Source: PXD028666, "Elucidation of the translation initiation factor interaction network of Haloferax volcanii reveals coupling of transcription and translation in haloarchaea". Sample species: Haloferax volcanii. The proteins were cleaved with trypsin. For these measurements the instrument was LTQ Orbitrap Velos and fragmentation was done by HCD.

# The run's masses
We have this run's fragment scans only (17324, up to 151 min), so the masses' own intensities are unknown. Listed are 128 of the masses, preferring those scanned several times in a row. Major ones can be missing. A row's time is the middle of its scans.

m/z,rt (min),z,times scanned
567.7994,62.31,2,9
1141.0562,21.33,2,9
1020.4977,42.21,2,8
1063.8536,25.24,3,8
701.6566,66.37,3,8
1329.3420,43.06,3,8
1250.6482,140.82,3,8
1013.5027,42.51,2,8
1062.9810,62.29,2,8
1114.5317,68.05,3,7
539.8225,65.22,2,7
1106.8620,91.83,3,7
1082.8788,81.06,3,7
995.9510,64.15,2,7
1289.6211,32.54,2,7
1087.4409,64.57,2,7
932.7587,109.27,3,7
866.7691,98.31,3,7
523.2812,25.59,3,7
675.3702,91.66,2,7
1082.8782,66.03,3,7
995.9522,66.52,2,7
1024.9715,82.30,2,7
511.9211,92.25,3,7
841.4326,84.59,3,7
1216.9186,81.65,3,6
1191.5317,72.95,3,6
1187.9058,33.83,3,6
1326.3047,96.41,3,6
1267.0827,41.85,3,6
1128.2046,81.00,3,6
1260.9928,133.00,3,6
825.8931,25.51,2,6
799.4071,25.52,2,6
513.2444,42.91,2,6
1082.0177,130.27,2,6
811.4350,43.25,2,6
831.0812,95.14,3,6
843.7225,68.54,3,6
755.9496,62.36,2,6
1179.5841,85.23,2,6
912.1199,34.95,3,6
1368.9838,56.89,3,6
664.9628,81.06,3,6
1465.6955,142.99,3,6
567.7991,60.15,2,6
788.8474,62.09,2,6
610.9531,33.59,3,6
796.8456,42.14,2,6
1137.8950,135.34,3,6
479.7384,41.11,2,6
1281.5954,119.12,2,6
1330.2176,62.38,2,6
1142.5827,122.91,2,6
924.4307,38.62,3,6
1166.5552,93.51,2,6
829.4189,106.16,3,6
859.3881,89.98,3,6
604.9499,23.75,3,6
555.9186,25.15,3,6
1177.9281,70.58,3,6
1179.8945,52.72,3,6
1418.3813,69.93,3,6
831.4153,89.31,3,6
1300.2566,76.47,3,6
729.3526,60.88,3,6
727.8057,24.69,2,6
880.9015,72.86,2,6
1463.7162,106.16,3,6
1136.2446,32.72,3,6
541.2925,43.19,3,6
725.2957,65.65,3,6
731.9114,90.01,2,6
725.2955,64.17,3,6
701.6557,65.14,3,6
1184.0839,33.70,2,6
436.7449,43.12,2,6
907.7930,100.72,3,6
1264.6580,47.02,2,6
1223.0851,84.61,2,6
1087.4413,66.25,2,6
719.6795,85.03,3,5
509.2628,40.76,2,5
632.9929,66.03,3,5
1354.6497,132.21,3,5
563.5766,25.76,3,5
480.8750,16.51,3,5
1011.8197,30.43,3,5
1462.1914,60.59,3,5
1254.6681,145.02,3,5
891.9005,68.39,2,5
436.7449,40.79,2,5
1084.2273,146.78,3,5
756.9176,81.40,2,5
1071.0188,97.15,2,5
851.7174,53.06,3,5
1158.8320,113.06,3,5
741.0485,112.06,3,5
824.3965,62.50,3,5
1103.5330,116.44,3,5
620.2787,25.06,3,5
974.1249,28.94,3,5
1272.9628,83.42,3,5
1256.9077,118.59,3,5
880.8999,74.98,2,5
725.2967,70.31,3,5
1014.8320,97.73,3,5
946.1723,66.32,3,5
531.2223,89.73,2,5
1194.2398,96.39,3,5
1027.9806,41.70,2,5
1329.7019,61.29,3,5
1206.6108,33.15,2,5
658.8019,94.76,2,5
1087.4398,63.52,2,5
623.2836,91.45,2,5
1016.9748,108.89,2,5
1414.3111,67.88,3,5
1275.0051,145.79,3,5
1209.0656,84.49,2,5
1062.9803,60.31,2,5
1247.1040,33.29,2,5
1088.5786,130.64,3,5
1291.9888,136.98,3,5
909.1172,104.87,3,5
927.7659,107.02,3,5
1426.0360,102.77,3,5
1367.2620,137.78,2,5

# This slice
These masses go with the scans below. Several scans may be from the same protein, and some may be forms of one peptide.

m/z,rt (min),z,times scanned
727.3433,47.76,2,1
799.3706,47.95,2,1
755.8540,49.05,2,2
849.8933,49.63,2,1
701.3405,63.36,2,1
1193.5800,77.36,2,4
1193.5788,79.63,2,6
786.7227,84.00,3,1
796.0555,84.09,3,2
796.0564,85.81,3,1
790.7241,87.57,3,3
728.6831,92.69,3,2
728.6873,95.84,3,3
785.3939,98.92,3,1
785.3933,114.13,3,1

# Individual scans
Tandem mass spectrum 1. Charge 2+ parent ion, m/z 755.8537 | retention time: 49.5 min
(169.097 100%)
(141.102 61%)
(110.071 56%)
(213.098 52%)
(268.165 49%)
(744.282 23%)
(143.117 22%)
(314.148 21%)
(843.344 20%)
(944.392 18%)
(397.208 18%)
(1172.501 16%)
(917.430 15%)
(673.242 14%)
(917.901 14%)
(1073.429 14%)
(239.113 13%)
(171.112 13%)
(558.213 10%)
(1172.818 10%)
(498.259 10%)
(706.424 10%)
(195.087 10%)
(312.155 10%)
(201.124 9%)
Top hit: VAPAVETVADDETHG (confident)
Source protein: NUDIX domain-containing protein (JK351_12485, A0A8T5C3S2)
Matched peaks:
169.097	int. AP
141.102	int. AP-CO
110.071	imm H
213.098	y2+
268.165	b3+
744.282	y7+
143.117	a2+
314.148	y3+
843.344	y8+
944.392	y9+
397.208	int. PAVE
1172.501	y11+
673.242	y6+
1073.429	y10+
239.113	int. TH
171.112	b2+
558.213	y5+
195.087	y2-H2O+
201.124	int. TV

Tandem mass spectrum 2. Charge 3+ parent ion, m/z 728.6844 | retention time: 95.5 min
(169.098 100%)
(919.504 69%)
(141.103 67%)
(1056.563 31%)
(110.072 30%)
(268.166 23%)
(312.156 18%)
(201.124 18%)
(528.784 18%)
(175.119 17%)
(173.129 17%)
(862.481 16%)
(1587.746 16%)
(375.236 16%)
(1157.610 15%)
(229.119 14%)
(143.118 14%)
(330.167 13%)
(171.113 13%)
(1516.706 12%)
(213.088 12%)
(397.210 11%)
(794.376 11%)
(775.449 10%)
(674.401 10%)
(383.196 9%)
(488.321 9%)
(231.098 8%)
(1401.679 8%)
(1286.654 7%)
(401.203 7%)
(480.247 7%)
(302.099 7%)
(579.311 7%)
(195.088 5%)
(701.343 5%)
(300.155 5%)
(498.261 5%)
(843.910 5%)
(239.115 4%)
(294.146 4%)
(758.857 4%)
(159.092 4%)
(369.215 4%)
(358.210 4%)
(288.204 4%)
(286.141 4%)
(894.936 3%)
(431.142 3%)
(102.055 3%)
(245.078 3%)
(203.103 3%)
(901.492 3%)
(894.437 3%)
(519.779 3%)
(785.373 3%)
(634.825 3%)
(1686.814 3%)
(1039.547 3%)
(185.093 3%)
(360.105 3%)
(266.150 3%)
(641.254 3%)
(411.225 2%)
Top hit: PAVETVADDETHGSTWISLR (probable)
Source protein: NUDIX domain-containing protein (JK351_12485, A0A8T5C3S2)
Matched peaks:
169.098	b2+
919.504	y8+
141.103	a2+
1056.563	y9+
110.072	imm H
268.166	b3+
312.156	int. VET-H2O
201.124	int. TV
528.784	y9++
175.119	y1+
173.129	int. TV-CO
862.481	y7+
1587.746	y14+
375.236	y3+
1157.610	y10+
229.119	int. VE
143.118	int. AV-CO
330.167	int. VET
171.113	int. AV
1516.706	y13+
213.088	int. ET-H2O
397.210	b4+
794.376	y14++
775.449	y6+
674.401	y5+
488.321	y4+
231.098	int. ET
1401.679	y12+
1286.654	y11+
401.203	int. AVET
480.247	b5-H2O+
302.099	int. ADD
579.311	y10++
195.088	int. HG
701.343	y12++
300.155	int. AVE
498.261	b5+
843.910	y15++
239.115	int. TH
758.857	y13++
159.092	imm W
369.215	a4+
358.210	y3-NH3+
288.204	y2+
286.141	int. VAD
894.936	y16++ isotope
431.142	int. ADDE
102.055	imm E
245.078	int. DE
203.103	int. ET-CO
901.492	y8-H2O+
894.437	y16++
519.779	y9-H2O++
785.373	y14-H2O++
634.825	y11-H2O++
1686.814	y15+
360.105	int. DDE

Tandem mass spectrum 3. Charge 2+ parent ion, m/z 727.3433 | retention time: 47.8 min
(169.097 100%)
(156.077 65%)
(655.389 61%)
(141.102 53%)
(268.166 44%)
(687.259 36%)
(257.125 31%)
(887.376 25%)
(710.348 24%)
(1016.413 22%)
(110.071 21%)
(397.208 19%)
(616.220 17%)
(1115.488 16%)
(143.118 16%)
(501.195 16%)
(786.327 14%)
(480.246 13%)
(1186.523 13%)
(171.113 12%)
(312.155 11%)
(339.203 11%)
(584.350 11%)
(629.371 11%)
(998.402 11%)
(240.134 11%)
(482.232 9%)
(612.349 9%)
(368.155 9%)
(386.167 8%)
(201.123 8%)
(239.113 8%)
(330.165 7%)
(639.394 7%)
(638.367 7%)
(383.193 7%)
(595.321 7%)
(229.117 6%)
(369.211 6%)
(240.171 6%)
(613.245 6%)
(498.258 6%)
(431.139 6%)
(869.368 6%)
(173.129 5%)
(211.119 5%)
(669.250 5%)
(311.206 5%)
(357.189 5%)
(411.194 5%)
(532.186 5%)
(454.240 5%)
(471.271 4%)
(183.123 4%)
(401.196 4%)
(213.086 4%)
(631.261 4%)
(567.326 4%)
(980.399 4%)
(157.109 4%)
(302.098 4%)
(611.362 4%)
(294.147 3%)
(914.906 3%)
Against scan 1, the neutral mass is about 57.02 Da lighter. The peaks in common include scan 1's b2+ and b3+. Moved by the same mass: that scan's y2+ to 156.077 (y1+ here), y3+ to 257.125 (y2+ here), y5+ to 501.195 (y4+ here), y6+ to 616.220 (y5+ here), y7+ to 687.259 (y6+ here).
Top hit: VAPAVETVADDETH (confident)
Source protein: NUDIX domain-containing protein (JK351_12485, A0A8T5C3S2)
Matched peaks:
169.097	int. AP
156.077	y1+
141.102	int. AP-CO
268.166	b3+
687.259	y6+
257.125	y2+
887.376	y8+
1016.413	y9+
110.071	imm H
397.208	int. PAVE
616.220	y5+
1115.488	y10+
143.118	a2+
501.195	y4+
786.327	y7+
1186.523	y11+
171.113	b2+
312.155	int. VET-H2O
339.203	b4+
998.402	y9-H2O+
240.134	int. APA
368.155	y3-H2O+
386.167	y3+
201.123	int. TV
239.113	y2-H2O+
330.165	int. VET
229.117	int. VE
240.171	a3+
498.258	int. PAVET
431.139	int. ADDE
869.368	y8-H2O+
173.129	int. TV-CO
669.250	y6-H2O+
311.206	a4+
302.098	int. ADD

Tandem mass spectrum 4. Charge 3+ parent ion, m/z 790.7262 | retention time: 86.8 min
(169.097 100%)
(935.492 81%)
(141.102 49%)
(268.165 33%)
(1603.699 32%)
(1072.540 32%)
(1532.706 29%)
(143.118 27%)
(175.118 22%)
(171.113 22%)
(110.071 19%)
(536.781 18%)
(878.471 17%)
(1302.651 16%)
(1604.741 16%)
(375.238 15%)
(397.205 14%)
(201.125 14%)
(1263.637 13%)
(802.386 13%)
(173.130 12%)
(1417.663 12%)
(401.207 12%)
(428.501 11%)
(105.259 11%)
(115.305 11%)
Relative to scan 1, this peptide measures about 859.46 Da heavier. Recurring here: that scan's b2+ and b3+. Shifted by that mass: that scan's y2+ to 1072.540 (y9+ here), y5+ to 1417.663 (y12+ here), y6+ to 1532.706 (y13+ here).
Top hit: VAPAVETVADDETHGSTW(+15.99)ISLR (likely)
Source protein: NUDIX domain-containing protein (JK351_12485, A0A8T5C3S2), if the peptide is right
Matched peaks:
169.097	int. AP
935.492	y8+
141.102	int. AP-CO
268.165	b3+
1072.540	y9+
1532.706	y13+
143.118	a2+
175.118	y1+
171.113	b2+
110.071	imm H
536.781	y9++
878.471	y7+
1302.651	y11+
375.238	y3+
397.205	int. PAVE
201.125	int. TV
802.386	y14++
173.130	int. TV-CO
1417.663	y12+

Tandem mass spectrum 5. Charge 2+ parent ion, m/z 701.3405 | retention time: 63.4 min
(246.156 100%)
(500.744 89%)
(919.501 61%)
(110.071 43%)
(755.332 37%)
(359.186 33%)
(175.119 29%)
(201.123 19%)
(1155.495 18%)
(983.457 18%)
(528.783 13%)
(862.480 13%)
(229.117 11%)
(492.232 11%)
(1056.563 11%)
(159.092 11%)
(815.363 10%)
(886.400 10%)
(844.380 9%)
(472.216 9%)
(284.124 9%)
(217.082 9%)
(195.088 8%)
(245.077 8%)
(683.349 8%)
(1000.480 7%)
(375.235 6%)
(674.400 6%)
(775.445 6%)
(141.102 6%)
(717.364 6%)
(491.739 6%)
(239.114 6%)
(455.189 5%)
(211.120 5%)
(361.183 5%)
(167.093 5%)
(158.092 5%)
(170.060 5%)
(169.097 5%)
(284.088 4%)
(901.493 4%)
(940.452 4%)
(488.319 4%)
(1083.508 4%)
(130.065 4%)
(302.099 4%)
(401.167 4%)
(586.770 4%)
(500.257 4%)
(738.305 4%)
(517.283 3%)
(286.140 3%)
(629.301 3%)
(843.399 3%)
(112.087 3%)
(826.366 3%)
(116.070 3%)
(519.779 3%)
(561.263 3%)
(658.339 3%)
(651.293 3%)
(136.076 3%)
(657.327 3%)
Against scan 2, this peptide measures about 782.36 Da lighter. The peaks in common include scan 2's y3+, y4+, y5+, y6+, y7+, y8+, y9+ and y9++.
Top hit: DETHGSTWISLR (confident)
Source protein: NUDIX domain-containing protein (JK351_12485, A0A8T5C3S2)
Matched peaks:
919.501	y8+
110.071	imm H
175.119	y1+
528.783	y9++
862.480	y7+
1056.563	y9+
159.092	imm W
217.082	a2+
245.077	b2+
375.235	y3+
674.400	y5+
775.445	y6+
158.092	y1-NH3+
901.493	y8-H2O+
488.319	y4+
112.087	imm R-NH3
519.779	y9-H2O++

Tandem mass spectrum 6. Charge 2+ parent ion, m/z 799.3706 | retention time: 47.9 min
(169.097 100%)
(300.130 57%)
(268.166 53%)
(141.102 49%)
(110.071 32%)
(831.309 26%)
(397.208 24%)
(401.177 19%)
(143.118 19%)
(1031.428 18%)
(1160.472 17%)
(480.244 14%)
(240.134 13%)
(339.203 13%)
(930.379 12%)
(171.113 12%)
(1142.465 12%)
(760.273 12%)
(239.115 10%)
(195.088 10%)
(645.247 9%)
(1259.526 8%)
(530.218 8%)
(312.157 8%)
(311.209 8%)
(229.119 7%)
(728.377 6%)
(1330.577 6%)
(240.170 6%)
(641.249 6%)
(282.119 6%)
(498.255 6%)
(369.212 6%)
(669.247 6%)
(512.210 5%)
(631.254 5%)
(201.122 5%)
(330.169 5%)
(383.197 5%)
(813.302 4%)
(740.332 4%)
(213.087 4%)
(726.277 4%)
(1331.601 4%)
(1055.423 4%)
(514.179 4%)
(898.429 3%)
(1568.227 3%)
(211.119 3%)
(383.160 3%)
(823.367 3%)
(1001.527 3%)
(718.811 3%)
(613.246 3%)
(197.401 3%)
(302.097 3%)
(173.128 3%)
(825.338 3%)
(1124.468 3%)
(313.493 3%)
Compared with scan 1, this peptide measures about 87.03 Da heavier. Shared peaks include that scan's b2+ and b3+. Shifted by that mass: scan 1's y2+ to 300.130 (y3+ here), y3+ to 401.177 (y4+ here), y5+ to 645.247 (y6+ here), y6+ to 760.273 (y7+ here), y7+ to 831.309 (y8+ here).
Top hit: VAPAVETVADDETHGS (confident)
Source protein: NUDIX domain-containing protein (JK351_12485, A0A8T5C3S2)
Matched peaks:
169.097	int. AP
300.130	y3+
268.166	b3+
141.102	int. AP-CO
110.071	imm H
831.309	y8+
397.208	int. PAVE
401.177	y4+
143.118	a2+
1031.428	y10+
1160.472	y11+
240.134	int. APA
339.203	b4+
930.379	y9+
171.113	b2+
1142.465	y11-H2O+
760.273	y7+
239.115	int. TH
195.088	int. HG
645.247	y6+
530.218	y5+
312.157	int. VET-H2O
311.209	a4+
229.119	int. VE
1330.577	y13+
240.170	a3+
282.119	y3-H2O+
498.255	int. PAVET
512.210	y5-H2O+
201.122	int. TV
330.169	int. VET
813.302	y8-H2O+
211.119	int. TH-CO
302.097	int. ADD
173.128	int. TV-CO

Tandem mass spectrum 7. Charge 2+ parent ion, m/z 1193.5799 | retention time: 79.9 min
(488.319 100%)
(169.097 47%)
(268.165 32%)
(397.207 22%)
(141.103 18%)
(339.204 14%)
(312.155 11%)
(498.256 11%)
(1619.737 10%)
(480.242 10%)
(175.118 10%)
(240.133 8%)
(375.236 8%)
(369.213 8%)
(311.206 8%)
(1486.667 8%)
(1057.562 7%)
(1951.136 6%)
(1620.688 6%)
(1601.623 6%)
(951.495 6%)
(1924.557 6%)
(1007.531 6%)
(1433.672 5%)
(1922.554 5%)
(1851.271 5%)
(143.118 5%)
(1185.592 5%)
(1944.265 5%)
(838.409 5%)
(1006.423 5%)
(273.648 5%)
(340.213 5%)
Top hit: VAPAVETVADDETHGSTW(+31.99)ISLR (unlikely)
Source protein: NUDIX domain-containing protein (JK351_12485, A0A8T5C3S2), if the peptide is right
Matched peaks:
488.319	y4+
169.097	int. AP
268.165	b3+
397.207	int. PAVE
141.103	int. AP-CO
339.204	b4+
498.256	int. PAVET
1619.737	y14+
175.118	y1+
240.133	int. APA
375.236	y3+
951.495	y8+
1433.672	y12+
143.118	a2+

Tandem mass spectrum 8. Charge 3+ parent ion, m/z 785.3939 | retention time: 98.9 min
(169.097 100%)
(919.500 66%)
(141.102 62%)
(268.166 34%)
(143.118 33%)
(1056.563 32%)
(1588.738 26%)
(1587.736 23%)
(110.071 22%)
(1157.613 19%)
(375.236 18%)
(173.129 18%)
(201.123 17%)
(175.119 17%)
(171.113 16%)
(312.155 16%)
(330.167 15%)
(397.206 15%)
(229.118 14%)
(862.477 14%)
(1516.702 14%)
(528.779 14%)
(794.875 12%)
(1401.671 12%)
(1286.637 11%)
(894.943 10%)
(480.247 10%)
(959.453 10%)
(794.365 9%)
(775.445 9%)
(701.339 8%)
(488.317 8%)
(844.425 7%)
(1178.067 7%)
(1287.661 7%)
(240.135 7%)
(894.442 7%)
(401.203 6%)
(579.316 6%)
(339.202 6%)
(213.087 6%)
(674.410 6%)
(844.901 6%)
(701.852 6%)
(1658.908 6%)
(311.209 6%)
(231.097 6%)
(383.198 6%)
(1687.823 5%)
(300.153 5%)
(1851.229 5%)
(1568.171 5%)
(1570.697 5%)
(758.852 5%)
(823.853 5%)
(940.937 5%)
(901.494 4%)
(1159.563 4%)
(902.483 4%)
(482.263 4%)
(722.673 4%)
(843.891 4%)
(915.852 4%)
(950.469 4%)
Relative to scan 2, this peptide measures about 170.13 Da heavier. Recurring here: that scan's y12+, y12++, y13+, y13++, y14+, y14++, y15++ and y16++.
Top hit: VAPAVETVADDETHGSTWISLR (confident)
Source protein: NUDIX domain-containing protein (JK351_12485, A0A8T5C3S2)
Matched peaks:
169.097	int. AP
919.500	y8+
141.102	int. AP-CO
268.166	b3+
143.118	a2+
1056.563	y9+
1588.738	y14+ isotope
1587.736	y14+
110.071	imm H
1157.613	y10+
375.236	y3+
173.129	int. TV-CO
201.123	int. TV
175.119	y1+
171.113	b2+
312.155	int. VET-H2O
330.167	int. VET
397.206	int. PAVE
229.118	int. VE
862.477	y7+
1516.702	y13+
528.779	y9++
1401.671	y12+
1286.637	y11+
894.943	y16++ isotope
794.365	y14++
775.445	y6+
701.339	y12++
488.317	y4+
240.135	int. APA
894.442	y16++
401.203	int. AVET
579.316	y10++
339.202	b4+
213.087	int. ET-H2O
674.410	y5+
311.209	a4+
231.097	int. ET
300.153	int. AVE
1570.697	y14-NH3+
758.852	y13++
901.494	y8-H2O+
902.483	y8-NH3+
843.891	y15++

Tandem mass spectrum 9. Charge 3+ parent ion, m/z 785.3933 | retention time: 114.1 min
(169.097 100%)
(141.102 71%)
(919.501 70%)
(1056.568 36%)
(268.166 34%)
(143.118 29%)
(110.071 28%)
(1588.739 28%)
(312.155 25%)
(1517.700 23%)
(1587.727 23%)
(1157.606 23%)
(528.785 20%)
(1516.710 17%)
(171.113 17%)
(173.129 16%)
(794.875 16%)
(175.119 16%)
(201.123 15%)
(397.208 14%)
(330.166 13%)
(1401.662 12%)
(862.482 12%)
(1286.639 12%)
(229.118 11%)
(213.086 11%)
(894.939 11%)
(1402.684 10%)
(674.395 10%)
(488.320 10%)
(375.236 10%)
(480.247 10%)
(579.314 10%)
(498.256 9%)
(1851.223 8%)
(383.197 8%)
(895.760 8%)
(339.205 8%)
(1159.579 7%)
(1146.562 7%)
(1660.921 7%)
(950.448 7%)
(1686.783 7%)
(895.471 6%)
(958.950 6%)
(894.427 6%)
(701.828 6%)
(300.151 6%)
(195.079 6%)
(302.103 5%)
The same precursor as scan 8, but 15 min later. Recurring here: scan 8's y9++, y10+, y10++, y11+, y12+, y13+, y14+ and y16++.
Top hit: VAPAVETVADDETHGSTWISLR (confident)
Source protein: NUDIX domain-containing protein (JK351_12485, A0A8T5C3S2)
Matched peaks:
169.097	int. AP
141.102	int. AP-CO
919.501	y8+
1056.568	y9+
268.166	b3+
143.118	a2+
110.071	imm H
1588.739	y14+ isotope
312.155	int. VET-H2O
1587.727	y14+
1157.606	y10+
528.785	y9++
1516.710	y13+
171.113	b2+
173.129	int. TV-CO
175.119	y1+
201.123	int. TV
397.208	int. PAVE
330.166	int. VET
1401.662	y12+
862.482	y7+
1286.639	y11+
229.118	int. VE
674.395	y5+
488.320	y4+
375.236	y3+
579.314	y10++
498.256	int. PAVET
339.205	b4+
950.448	y17-NH3++
1686.783	y15+
958.950	y17++
894.427	y16++

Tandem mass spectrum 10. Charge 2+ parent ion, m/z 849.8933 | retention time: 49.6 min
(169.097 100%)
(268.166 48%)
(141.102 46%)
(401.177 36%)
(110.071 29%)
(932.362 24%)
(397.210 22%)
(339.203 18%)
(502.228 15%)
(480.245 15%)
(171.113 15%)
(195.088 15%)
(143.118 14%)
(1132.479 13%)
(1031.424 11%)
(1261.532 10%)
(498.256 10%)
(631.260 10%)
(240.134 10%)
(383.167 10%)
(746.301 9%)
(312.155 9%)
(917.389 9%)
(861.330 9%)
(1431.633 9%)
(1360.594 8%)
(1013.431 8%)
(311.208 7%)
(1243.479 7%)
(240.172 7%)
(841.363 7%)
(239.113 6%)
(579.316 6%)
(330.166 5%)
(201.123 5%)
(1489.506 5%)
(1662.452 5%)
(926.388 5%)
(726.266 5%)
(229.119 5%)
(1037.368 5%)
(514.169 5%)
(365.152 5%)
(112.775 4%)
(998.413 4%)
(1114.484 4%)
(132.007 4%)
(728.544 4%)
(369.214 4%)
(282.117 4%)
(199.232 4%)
Against scan 6, this peptide measures about 101.05 Da heavier. Recurring here: that scan's b2+, b3+ and b4+. Moved by the same mass: scan 6's y3+ to 401.177 (y4+ here), y4+ to 502.228 (y5+ here), y5+ to 631.260 (y6+ here), y6+ to 746.301 (y7+ here), y7+ to 861.330 (y8+ here).
Top hit: VAPAVETVADDETHGST (confident)
Source protein: NUDIX domain-containing protein (JK351_12485, A0A8T5C3S2)
Matched peaks:
169.097	int. AP
268.166	b3+
141.102	int. AP-CO
401.177	y4+
110.071	imm H
932.362	y9+
397.210	int. PAVE
339.203	b4+
502.228	y5+
171.113	b2+
195.088	int. HG
143.118	a2+
1132.479	y11+
1031.424	y10+
1261.532	y12+
498.256	int. PAVET
631.260	y6+
240.134	int. APA
383.167	y4-H2O+
746.301	y7+
312.155	int. VET-H2O
861.330	y8+
1431.633	y14+
1360.594	y13+
1013.431	y10-H2O+
311.208	a4+
240.172	a3+
239.113	int. TH
330.166	int. VET
201.123	int. TV
229.119	int. VE
1114.484	y11-H2O+

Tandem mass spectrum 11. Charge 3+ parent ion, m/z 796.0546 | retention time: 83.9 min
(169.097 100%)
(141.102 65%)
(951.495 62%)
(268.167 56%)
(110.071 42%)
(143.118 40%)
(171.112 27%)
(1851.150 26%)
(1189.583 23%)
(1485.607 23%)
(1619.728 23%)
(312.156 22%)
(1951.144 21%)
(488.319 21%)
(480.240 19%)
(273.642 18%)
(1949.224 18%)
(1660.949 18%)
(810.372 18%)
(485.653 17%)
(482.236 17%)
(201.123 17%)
Top hit: VAPAVETVADDETHGSTW(+31.99)ISLR (unlikely)
Source protein: NUDIX domain-containing protein (JK351_12485, A0A8T5C3S2), if the peptide is right
Matched peaks:
169.097	int. AP
141.102	int. AP-CO
951.495	y8+
268.167	b3+
110.071	imm H
143.118	a2+
171.112	b2+
1189.583	y10+
1619.728	y14+
488.319	y4+
810.372	y14++
201.123	int. TV

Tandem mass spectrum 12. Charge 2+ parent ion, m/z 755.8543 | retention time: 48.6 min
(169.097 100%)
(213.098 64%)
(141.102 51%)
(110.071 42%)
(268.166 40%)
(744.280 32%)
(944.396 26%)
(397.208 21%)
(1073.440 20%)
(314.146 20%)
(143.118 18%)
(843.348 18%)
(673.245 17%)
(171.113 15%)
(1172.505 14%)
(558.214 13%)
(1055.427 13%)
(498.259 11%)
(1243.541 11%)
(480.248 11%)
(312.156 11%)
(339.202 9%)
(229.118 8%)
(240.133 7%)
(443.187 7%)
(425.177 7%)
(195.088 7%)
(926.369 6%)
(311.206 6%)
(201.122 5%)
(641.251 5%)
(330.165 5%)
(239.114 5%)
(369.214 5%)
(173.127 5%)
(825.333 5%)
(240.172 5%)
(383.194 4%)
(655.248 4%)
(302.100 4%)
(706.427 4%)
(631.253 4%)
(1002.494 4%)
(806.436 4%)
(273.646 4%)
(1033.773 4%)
Same precursor as scan 1. Shared peaks include scan 1's y3+, y5+, y6+, y7+, y8+, y9+, y10+ and y11+.
Top hit: VAPAVETVADDETHG (confident)
Source protein: NUDIX domain-containing protein (JK351_12485, A0A8T5C3S2)
Matched peaks:
169.097	int. AP
213.098	y2+
141.102	int. AP-CO
110.071	imm H
268.166	b3+
744.280	y7+
944.396	y9+
397.208	int. PAVE
1073.440	y10+
314.146	y3+
143.118	a2+
843.348	y8+
673.245	y6+
171.113	b2+
1172.505	y11+
558.214	y5+
1055.427	y10-H2O+
498.259	int. PAVET
1243.541	y12+
312.156	int. VET-H2O
339.202	b4+
229.118	int. VE
240.133	int. APA
443.187	y4+
425.177	y4-H2O+
195.088	y2-H2O+
311.206	a4+
201.122	int. TV
330.165	int. VET
239.114	int. TH
173.127	int. TV-CO
825.333	y8-H2O+
240.172	a3+
302.100	int. ADD

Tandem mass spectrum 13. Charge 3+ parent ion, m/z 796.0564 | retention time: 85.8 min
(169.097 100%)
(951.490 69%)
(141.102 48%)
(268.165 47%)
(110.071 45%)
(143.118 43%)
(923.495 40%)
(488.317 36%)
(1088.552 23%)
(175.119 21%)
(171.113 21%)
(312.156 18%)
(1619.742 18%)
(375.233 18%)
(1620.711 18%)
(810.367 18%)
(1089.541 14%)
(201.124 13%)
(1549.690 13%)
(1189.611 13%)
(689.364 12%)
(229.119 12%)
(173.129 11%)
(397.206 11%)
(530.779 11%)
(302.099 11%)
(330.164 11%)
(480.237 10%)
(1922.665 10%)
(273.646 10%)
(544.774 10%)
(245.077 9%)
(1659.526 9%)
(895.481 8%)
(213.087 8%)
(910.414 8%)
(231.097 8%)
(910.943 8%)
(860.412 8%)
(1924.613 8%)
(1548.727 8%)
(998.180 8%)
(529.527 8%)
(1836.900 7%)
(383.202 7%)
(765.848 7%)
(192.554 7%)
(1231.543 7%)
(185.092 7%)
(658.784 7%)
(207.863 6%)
Top hit: VAPAVETVADDETHGSTW(+31.99)ISLR (possible)
Source protein: NUDIX domain-containing protein (JK351_12485, A0A8T5C3S2), if the peptide is right
Matched peaks:
169.097	int. AP
951.490	y8+
141.102	int. AP-CO
268.165	b3+
110.071	imm H
143.118	a2+
488.317	y4+
1088.552	y9+
175.119	y1+
171.113	b2+
312.156	int. VET-H2O
1619.742	y14+
375.233	y3+
810.367	y14++
201.124	int. TV
1189.611	y10+
689.364	y5-NH3+
229.119	int. VE
173.129	int. TV-CO
397.206	int. PAVE
302.099	int. ADD
330.164	int. VET
544.774	y9++
245.077	int. DE
213.087	int. ET-H2O
910.414	y16++
231.097	int. ET
765.848	y13-H2O++

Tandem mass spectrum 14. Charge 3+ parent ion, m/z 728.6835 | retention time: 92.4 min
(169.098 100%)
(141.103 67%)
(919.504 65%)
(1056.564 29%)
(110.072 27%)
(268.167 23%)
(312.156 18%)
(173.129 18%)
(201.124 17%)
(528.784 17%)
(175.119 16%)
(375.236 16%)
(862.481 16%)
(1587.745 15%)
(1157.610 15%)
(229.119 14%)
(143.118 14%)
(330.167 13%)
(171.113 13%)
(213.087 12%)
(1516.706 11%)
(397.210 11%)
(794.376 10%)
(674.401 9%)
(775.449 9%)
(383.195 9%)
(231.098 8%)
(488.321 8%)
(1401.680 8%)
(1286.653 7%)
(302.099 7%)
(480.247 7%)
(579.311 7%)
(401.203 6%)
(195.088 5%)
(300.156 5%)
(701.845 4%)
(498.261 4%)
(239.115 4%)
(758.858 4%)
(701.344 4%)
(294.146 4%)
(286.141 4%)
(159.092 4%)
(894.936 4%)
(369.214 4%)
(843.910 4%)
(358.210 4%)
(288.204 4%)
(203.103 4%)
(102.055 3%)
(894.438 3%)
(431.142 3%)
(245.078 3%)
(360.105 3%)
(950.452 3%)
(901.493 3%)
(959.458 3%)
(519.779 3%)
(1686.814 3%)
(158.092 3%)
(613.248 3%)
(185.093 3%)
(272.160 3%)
The same precursor as scan 2, but 3 min earlier. The peaks in common include scan 2's y12++, y13+, y13++, y14+, y14++, y15+, y15++ and y16++.
Top hit: PAVETVADDETHGSTWISLR (probable)
Source protein: NUDIX domain-containing protein (JK351_12485, A0A8T5C3S2)
Matched peaks:
169.098	b2+
141.103	a2+
919.504	y8+
1056.564	y9+
110.072	imm H
268.167	b3+
312.156	int. VET-H2O
173.129	int. TV-CO
201.124	int. TV
528.784	y9++
175.119	y1+
375.236	y3+
862.481	y7+
1587.745	y14+
1157.610	y10+
229.119	int. VE
143.118	int. AV-CO
330.167	int. VET
171.113	int. AV
213.087	int. ET-H2O
1516.706	y13+
397.210	b4+
794.376	y14++
674.401	y5+
775.449	y6+
231.098	int. ET
488.321	y4+
1401.680	y12+
1286.653	y11+
302.099	int. ADD
480.247	b5-H2O+
579.311	y10++
401.203	int. AVET
195.088	int. HG
300.156	int. AVE
701.845	y12++ isotope
498.261	b5+
239.115	int. TH
758.858	y13++
701.344	y12++
286.141	int. VAD
159.092	imm W
894.936	y16++ isotope
369.214	a4+
843.910	y15++
358.210	y3-NH3+
288.204	y2+
203.103	int. ET-CO
102.055	imm E
894.438	y16++
431.142	int. ADDE
245.078	int. DE
360.105	int. DDE
950.452	y17-NH3++
901.493	y8-H2O+
519.779	y9-H2O++
1686.814	y15+
158.092	y1-NH3+
272.160	int. TVA

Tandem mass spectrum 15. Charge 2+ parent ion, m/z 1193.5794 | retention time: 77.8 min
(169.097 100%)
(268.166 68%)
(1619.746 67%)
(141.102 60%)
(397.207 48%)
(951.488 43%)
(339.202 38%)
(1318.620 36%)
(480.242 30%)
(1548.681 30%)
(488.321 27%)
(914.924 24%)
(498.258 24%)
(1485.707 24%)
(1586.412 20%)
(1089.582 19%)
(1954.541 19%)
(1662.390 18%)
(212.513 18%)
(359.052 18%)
Top hit: VAPAVETVADDETHGSTW(+31.99)ISLR (unlikely)
Source protein: NUDIX domain-containing protein (JK351_12485, A0A8T5C3S2), if the peptide is right
Matched peaks:
169.097	int. AP
268.166	b3+
1619.746	y14+
141.102	int. AP-CO
397.207	int. PAVE
951.488	y8+
339.202	b4+
1318.620	y11+
1548.681	y13+
488.321	y4+
498.258	int. PAVET

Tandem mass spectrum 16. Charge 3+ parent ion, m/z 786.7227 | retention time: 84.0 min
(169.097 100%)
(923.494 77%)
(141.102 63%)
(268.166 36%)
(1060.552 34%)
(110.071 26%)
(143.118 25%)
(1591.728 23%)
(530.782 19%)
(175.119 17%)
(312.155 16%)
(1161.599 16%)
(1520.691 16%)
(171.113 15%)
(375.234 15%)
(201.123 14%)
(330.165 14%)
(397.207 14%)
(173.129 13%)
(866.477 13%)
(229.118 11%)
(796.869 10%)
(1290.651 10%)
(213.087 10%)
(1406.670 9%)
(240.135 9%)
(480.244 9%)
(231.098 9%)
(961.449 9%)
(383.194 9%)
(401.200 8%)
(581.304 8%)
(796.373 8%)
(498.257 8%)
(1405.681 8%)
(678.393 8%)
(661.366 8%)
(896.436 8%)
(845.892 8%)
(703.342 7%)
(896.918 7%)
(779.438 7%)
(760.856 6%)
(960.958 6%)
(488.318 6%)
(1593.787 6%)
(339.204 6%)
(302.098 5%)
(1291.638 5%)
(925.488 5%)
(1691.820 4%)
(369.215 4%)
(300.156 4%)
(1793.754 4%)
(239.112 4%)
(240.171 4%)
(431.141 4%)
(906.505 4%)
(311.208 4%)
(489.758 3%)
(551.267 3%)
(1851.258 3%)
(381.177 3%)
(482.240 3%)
Against scan 8, this peptide measures about 3.99 Da heavier. The peaks in common include scan 8's b2+, b3+, b4+, y1+, y3+ and y4+. Moved by the same mass: that scan's y5+ to 678.393, y6+ to 779.438, y7+ to 866.477, y8+ to 923.494, y9+ to 1060.552.
Top hit: VAPAVETVADDETHGSTW(+3.99)ISLR (probable)
Source protein: NUDIX domain-containing protein (JK351_12485, A0A8T5C3S2)
Matched peaks:
169.097	int. AP
923.494	y8+
141.102	int. AP-CO
268.166	b3+
1060.552	y9+
110.071	imm H
143.118	a2+
1591.728	y14+
530.782	y9++
175.119	y1+
312.155	int. VET-H2O
1161.599	y10+
1520.691	y13+
171.113	b2+
375.234	y3+
201.123	int. TV
330.165	int. VET
397.207	int. PAVE
173.129	int. TV-CO
866.477	y7+
229.118	int. VE
796.869	y14++ isotope
1290.651	y11+
213.087	int. ET-H2O
240.135	int. APA
231.098	int. ET
401.200	int. AVET
581.304	y10++
796.373	y14++
498.257	int. PAVET
1405.681	y12+
678.393	y5+
661.366	y5-NH3+
896.436	y16++
845.892	y15++
703.342	y12++
779.438	y6+
760.856	y13++
960.958	y17++
488.318	y4+
339.204	b4+
302.098	int. ADD
300.156	int. AVE
239.112	int. TH
240.171	a3+
431.141	int. ADDE
311.208	a4+

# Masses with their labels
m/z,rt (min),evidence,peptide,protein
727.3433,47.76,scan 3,VAPAVETVADDETH,NUDIX domain-containing protein (A0A8T5C3S2)
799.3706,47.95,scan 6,VAPAVETVADDETHGS,NUDIX domain-containing protein (A0A8T5C3S2)
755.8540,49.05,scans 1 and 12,VAPAVETVADDETHG,NUDIX domain-containing protein (A0A8T5C3S2)
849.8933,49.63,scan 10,VAPAVETVADDETHGST,NUDIX domain-containing protein (A0A8T5C3S2)
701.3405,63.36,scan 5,DETHGSTWISLR,NUDIX domain-containing protein (A0A8T5C3S2)
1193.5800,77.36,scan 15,VAPAVETVADDETHGSTW(+31.99)ISLR (only a guess),"NUDIX domain-containing protein (A0A8T5C3S2), if the peptide is right"
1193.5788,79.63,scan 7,VAPAVETVADDETHGSTW(+31.99)ISLR (only a guess),"NUDIX domain-containing protein (A0A8T5C3S2), if the peptide is right"
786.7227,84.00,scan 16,VAPAVETVADDETHGSTW(+3.99)ISLR,NUDIX domain-containing protein (A0A8T5C3S2)
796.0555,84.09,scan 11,VAPAVETVADDETHGSTW(+31.99)ISLR (only a guess),"NUDIX domain-containing protein (A0A8T5C3S2), if the peptide is right"
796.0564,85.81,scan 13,VAPAVETVADDETHGSTW(+31.99)ISLR (only a guess),"NUDIX domain-containing protein (A0A8T5C3S2), if the peptide is right"
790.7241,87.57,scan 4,VAPAVETVADDETHGSTW(+15.99)ISLR (uncertain),"NUDIX domain-containing protein (A0A8T5C3S2), if the peptide is right"
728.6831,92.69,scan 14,PAVETVADDETHGSTWISLR,NUDIX domain-containing protein (A0A8T5C3S2)
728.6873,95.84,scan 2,PAVETVADDETHGSTWISLR,NUDIX domain-containing protein (A0A8T5C3S2)
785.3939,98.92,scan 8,VAPAVETVADDETHGSTWISLR,NUDIX domain-containing protein (A0A8T5C3S2)
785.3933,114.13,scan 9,VAPAVETVADDETHGSTWISLR,NUDIX domain-containing protein (A0A8T5C3S2)

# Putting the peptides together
- Scans 1, 2, 3, 5, 6, 8, 9, 10, 12, 14 and 16: 7 peptides of NUDIX domain-containing protein (JK351_12485, A0A8T5C3S2). These scans cover residues 129-150 of its 413 residues. Scans 4, 7, 11, 13 and 15 may belong here too.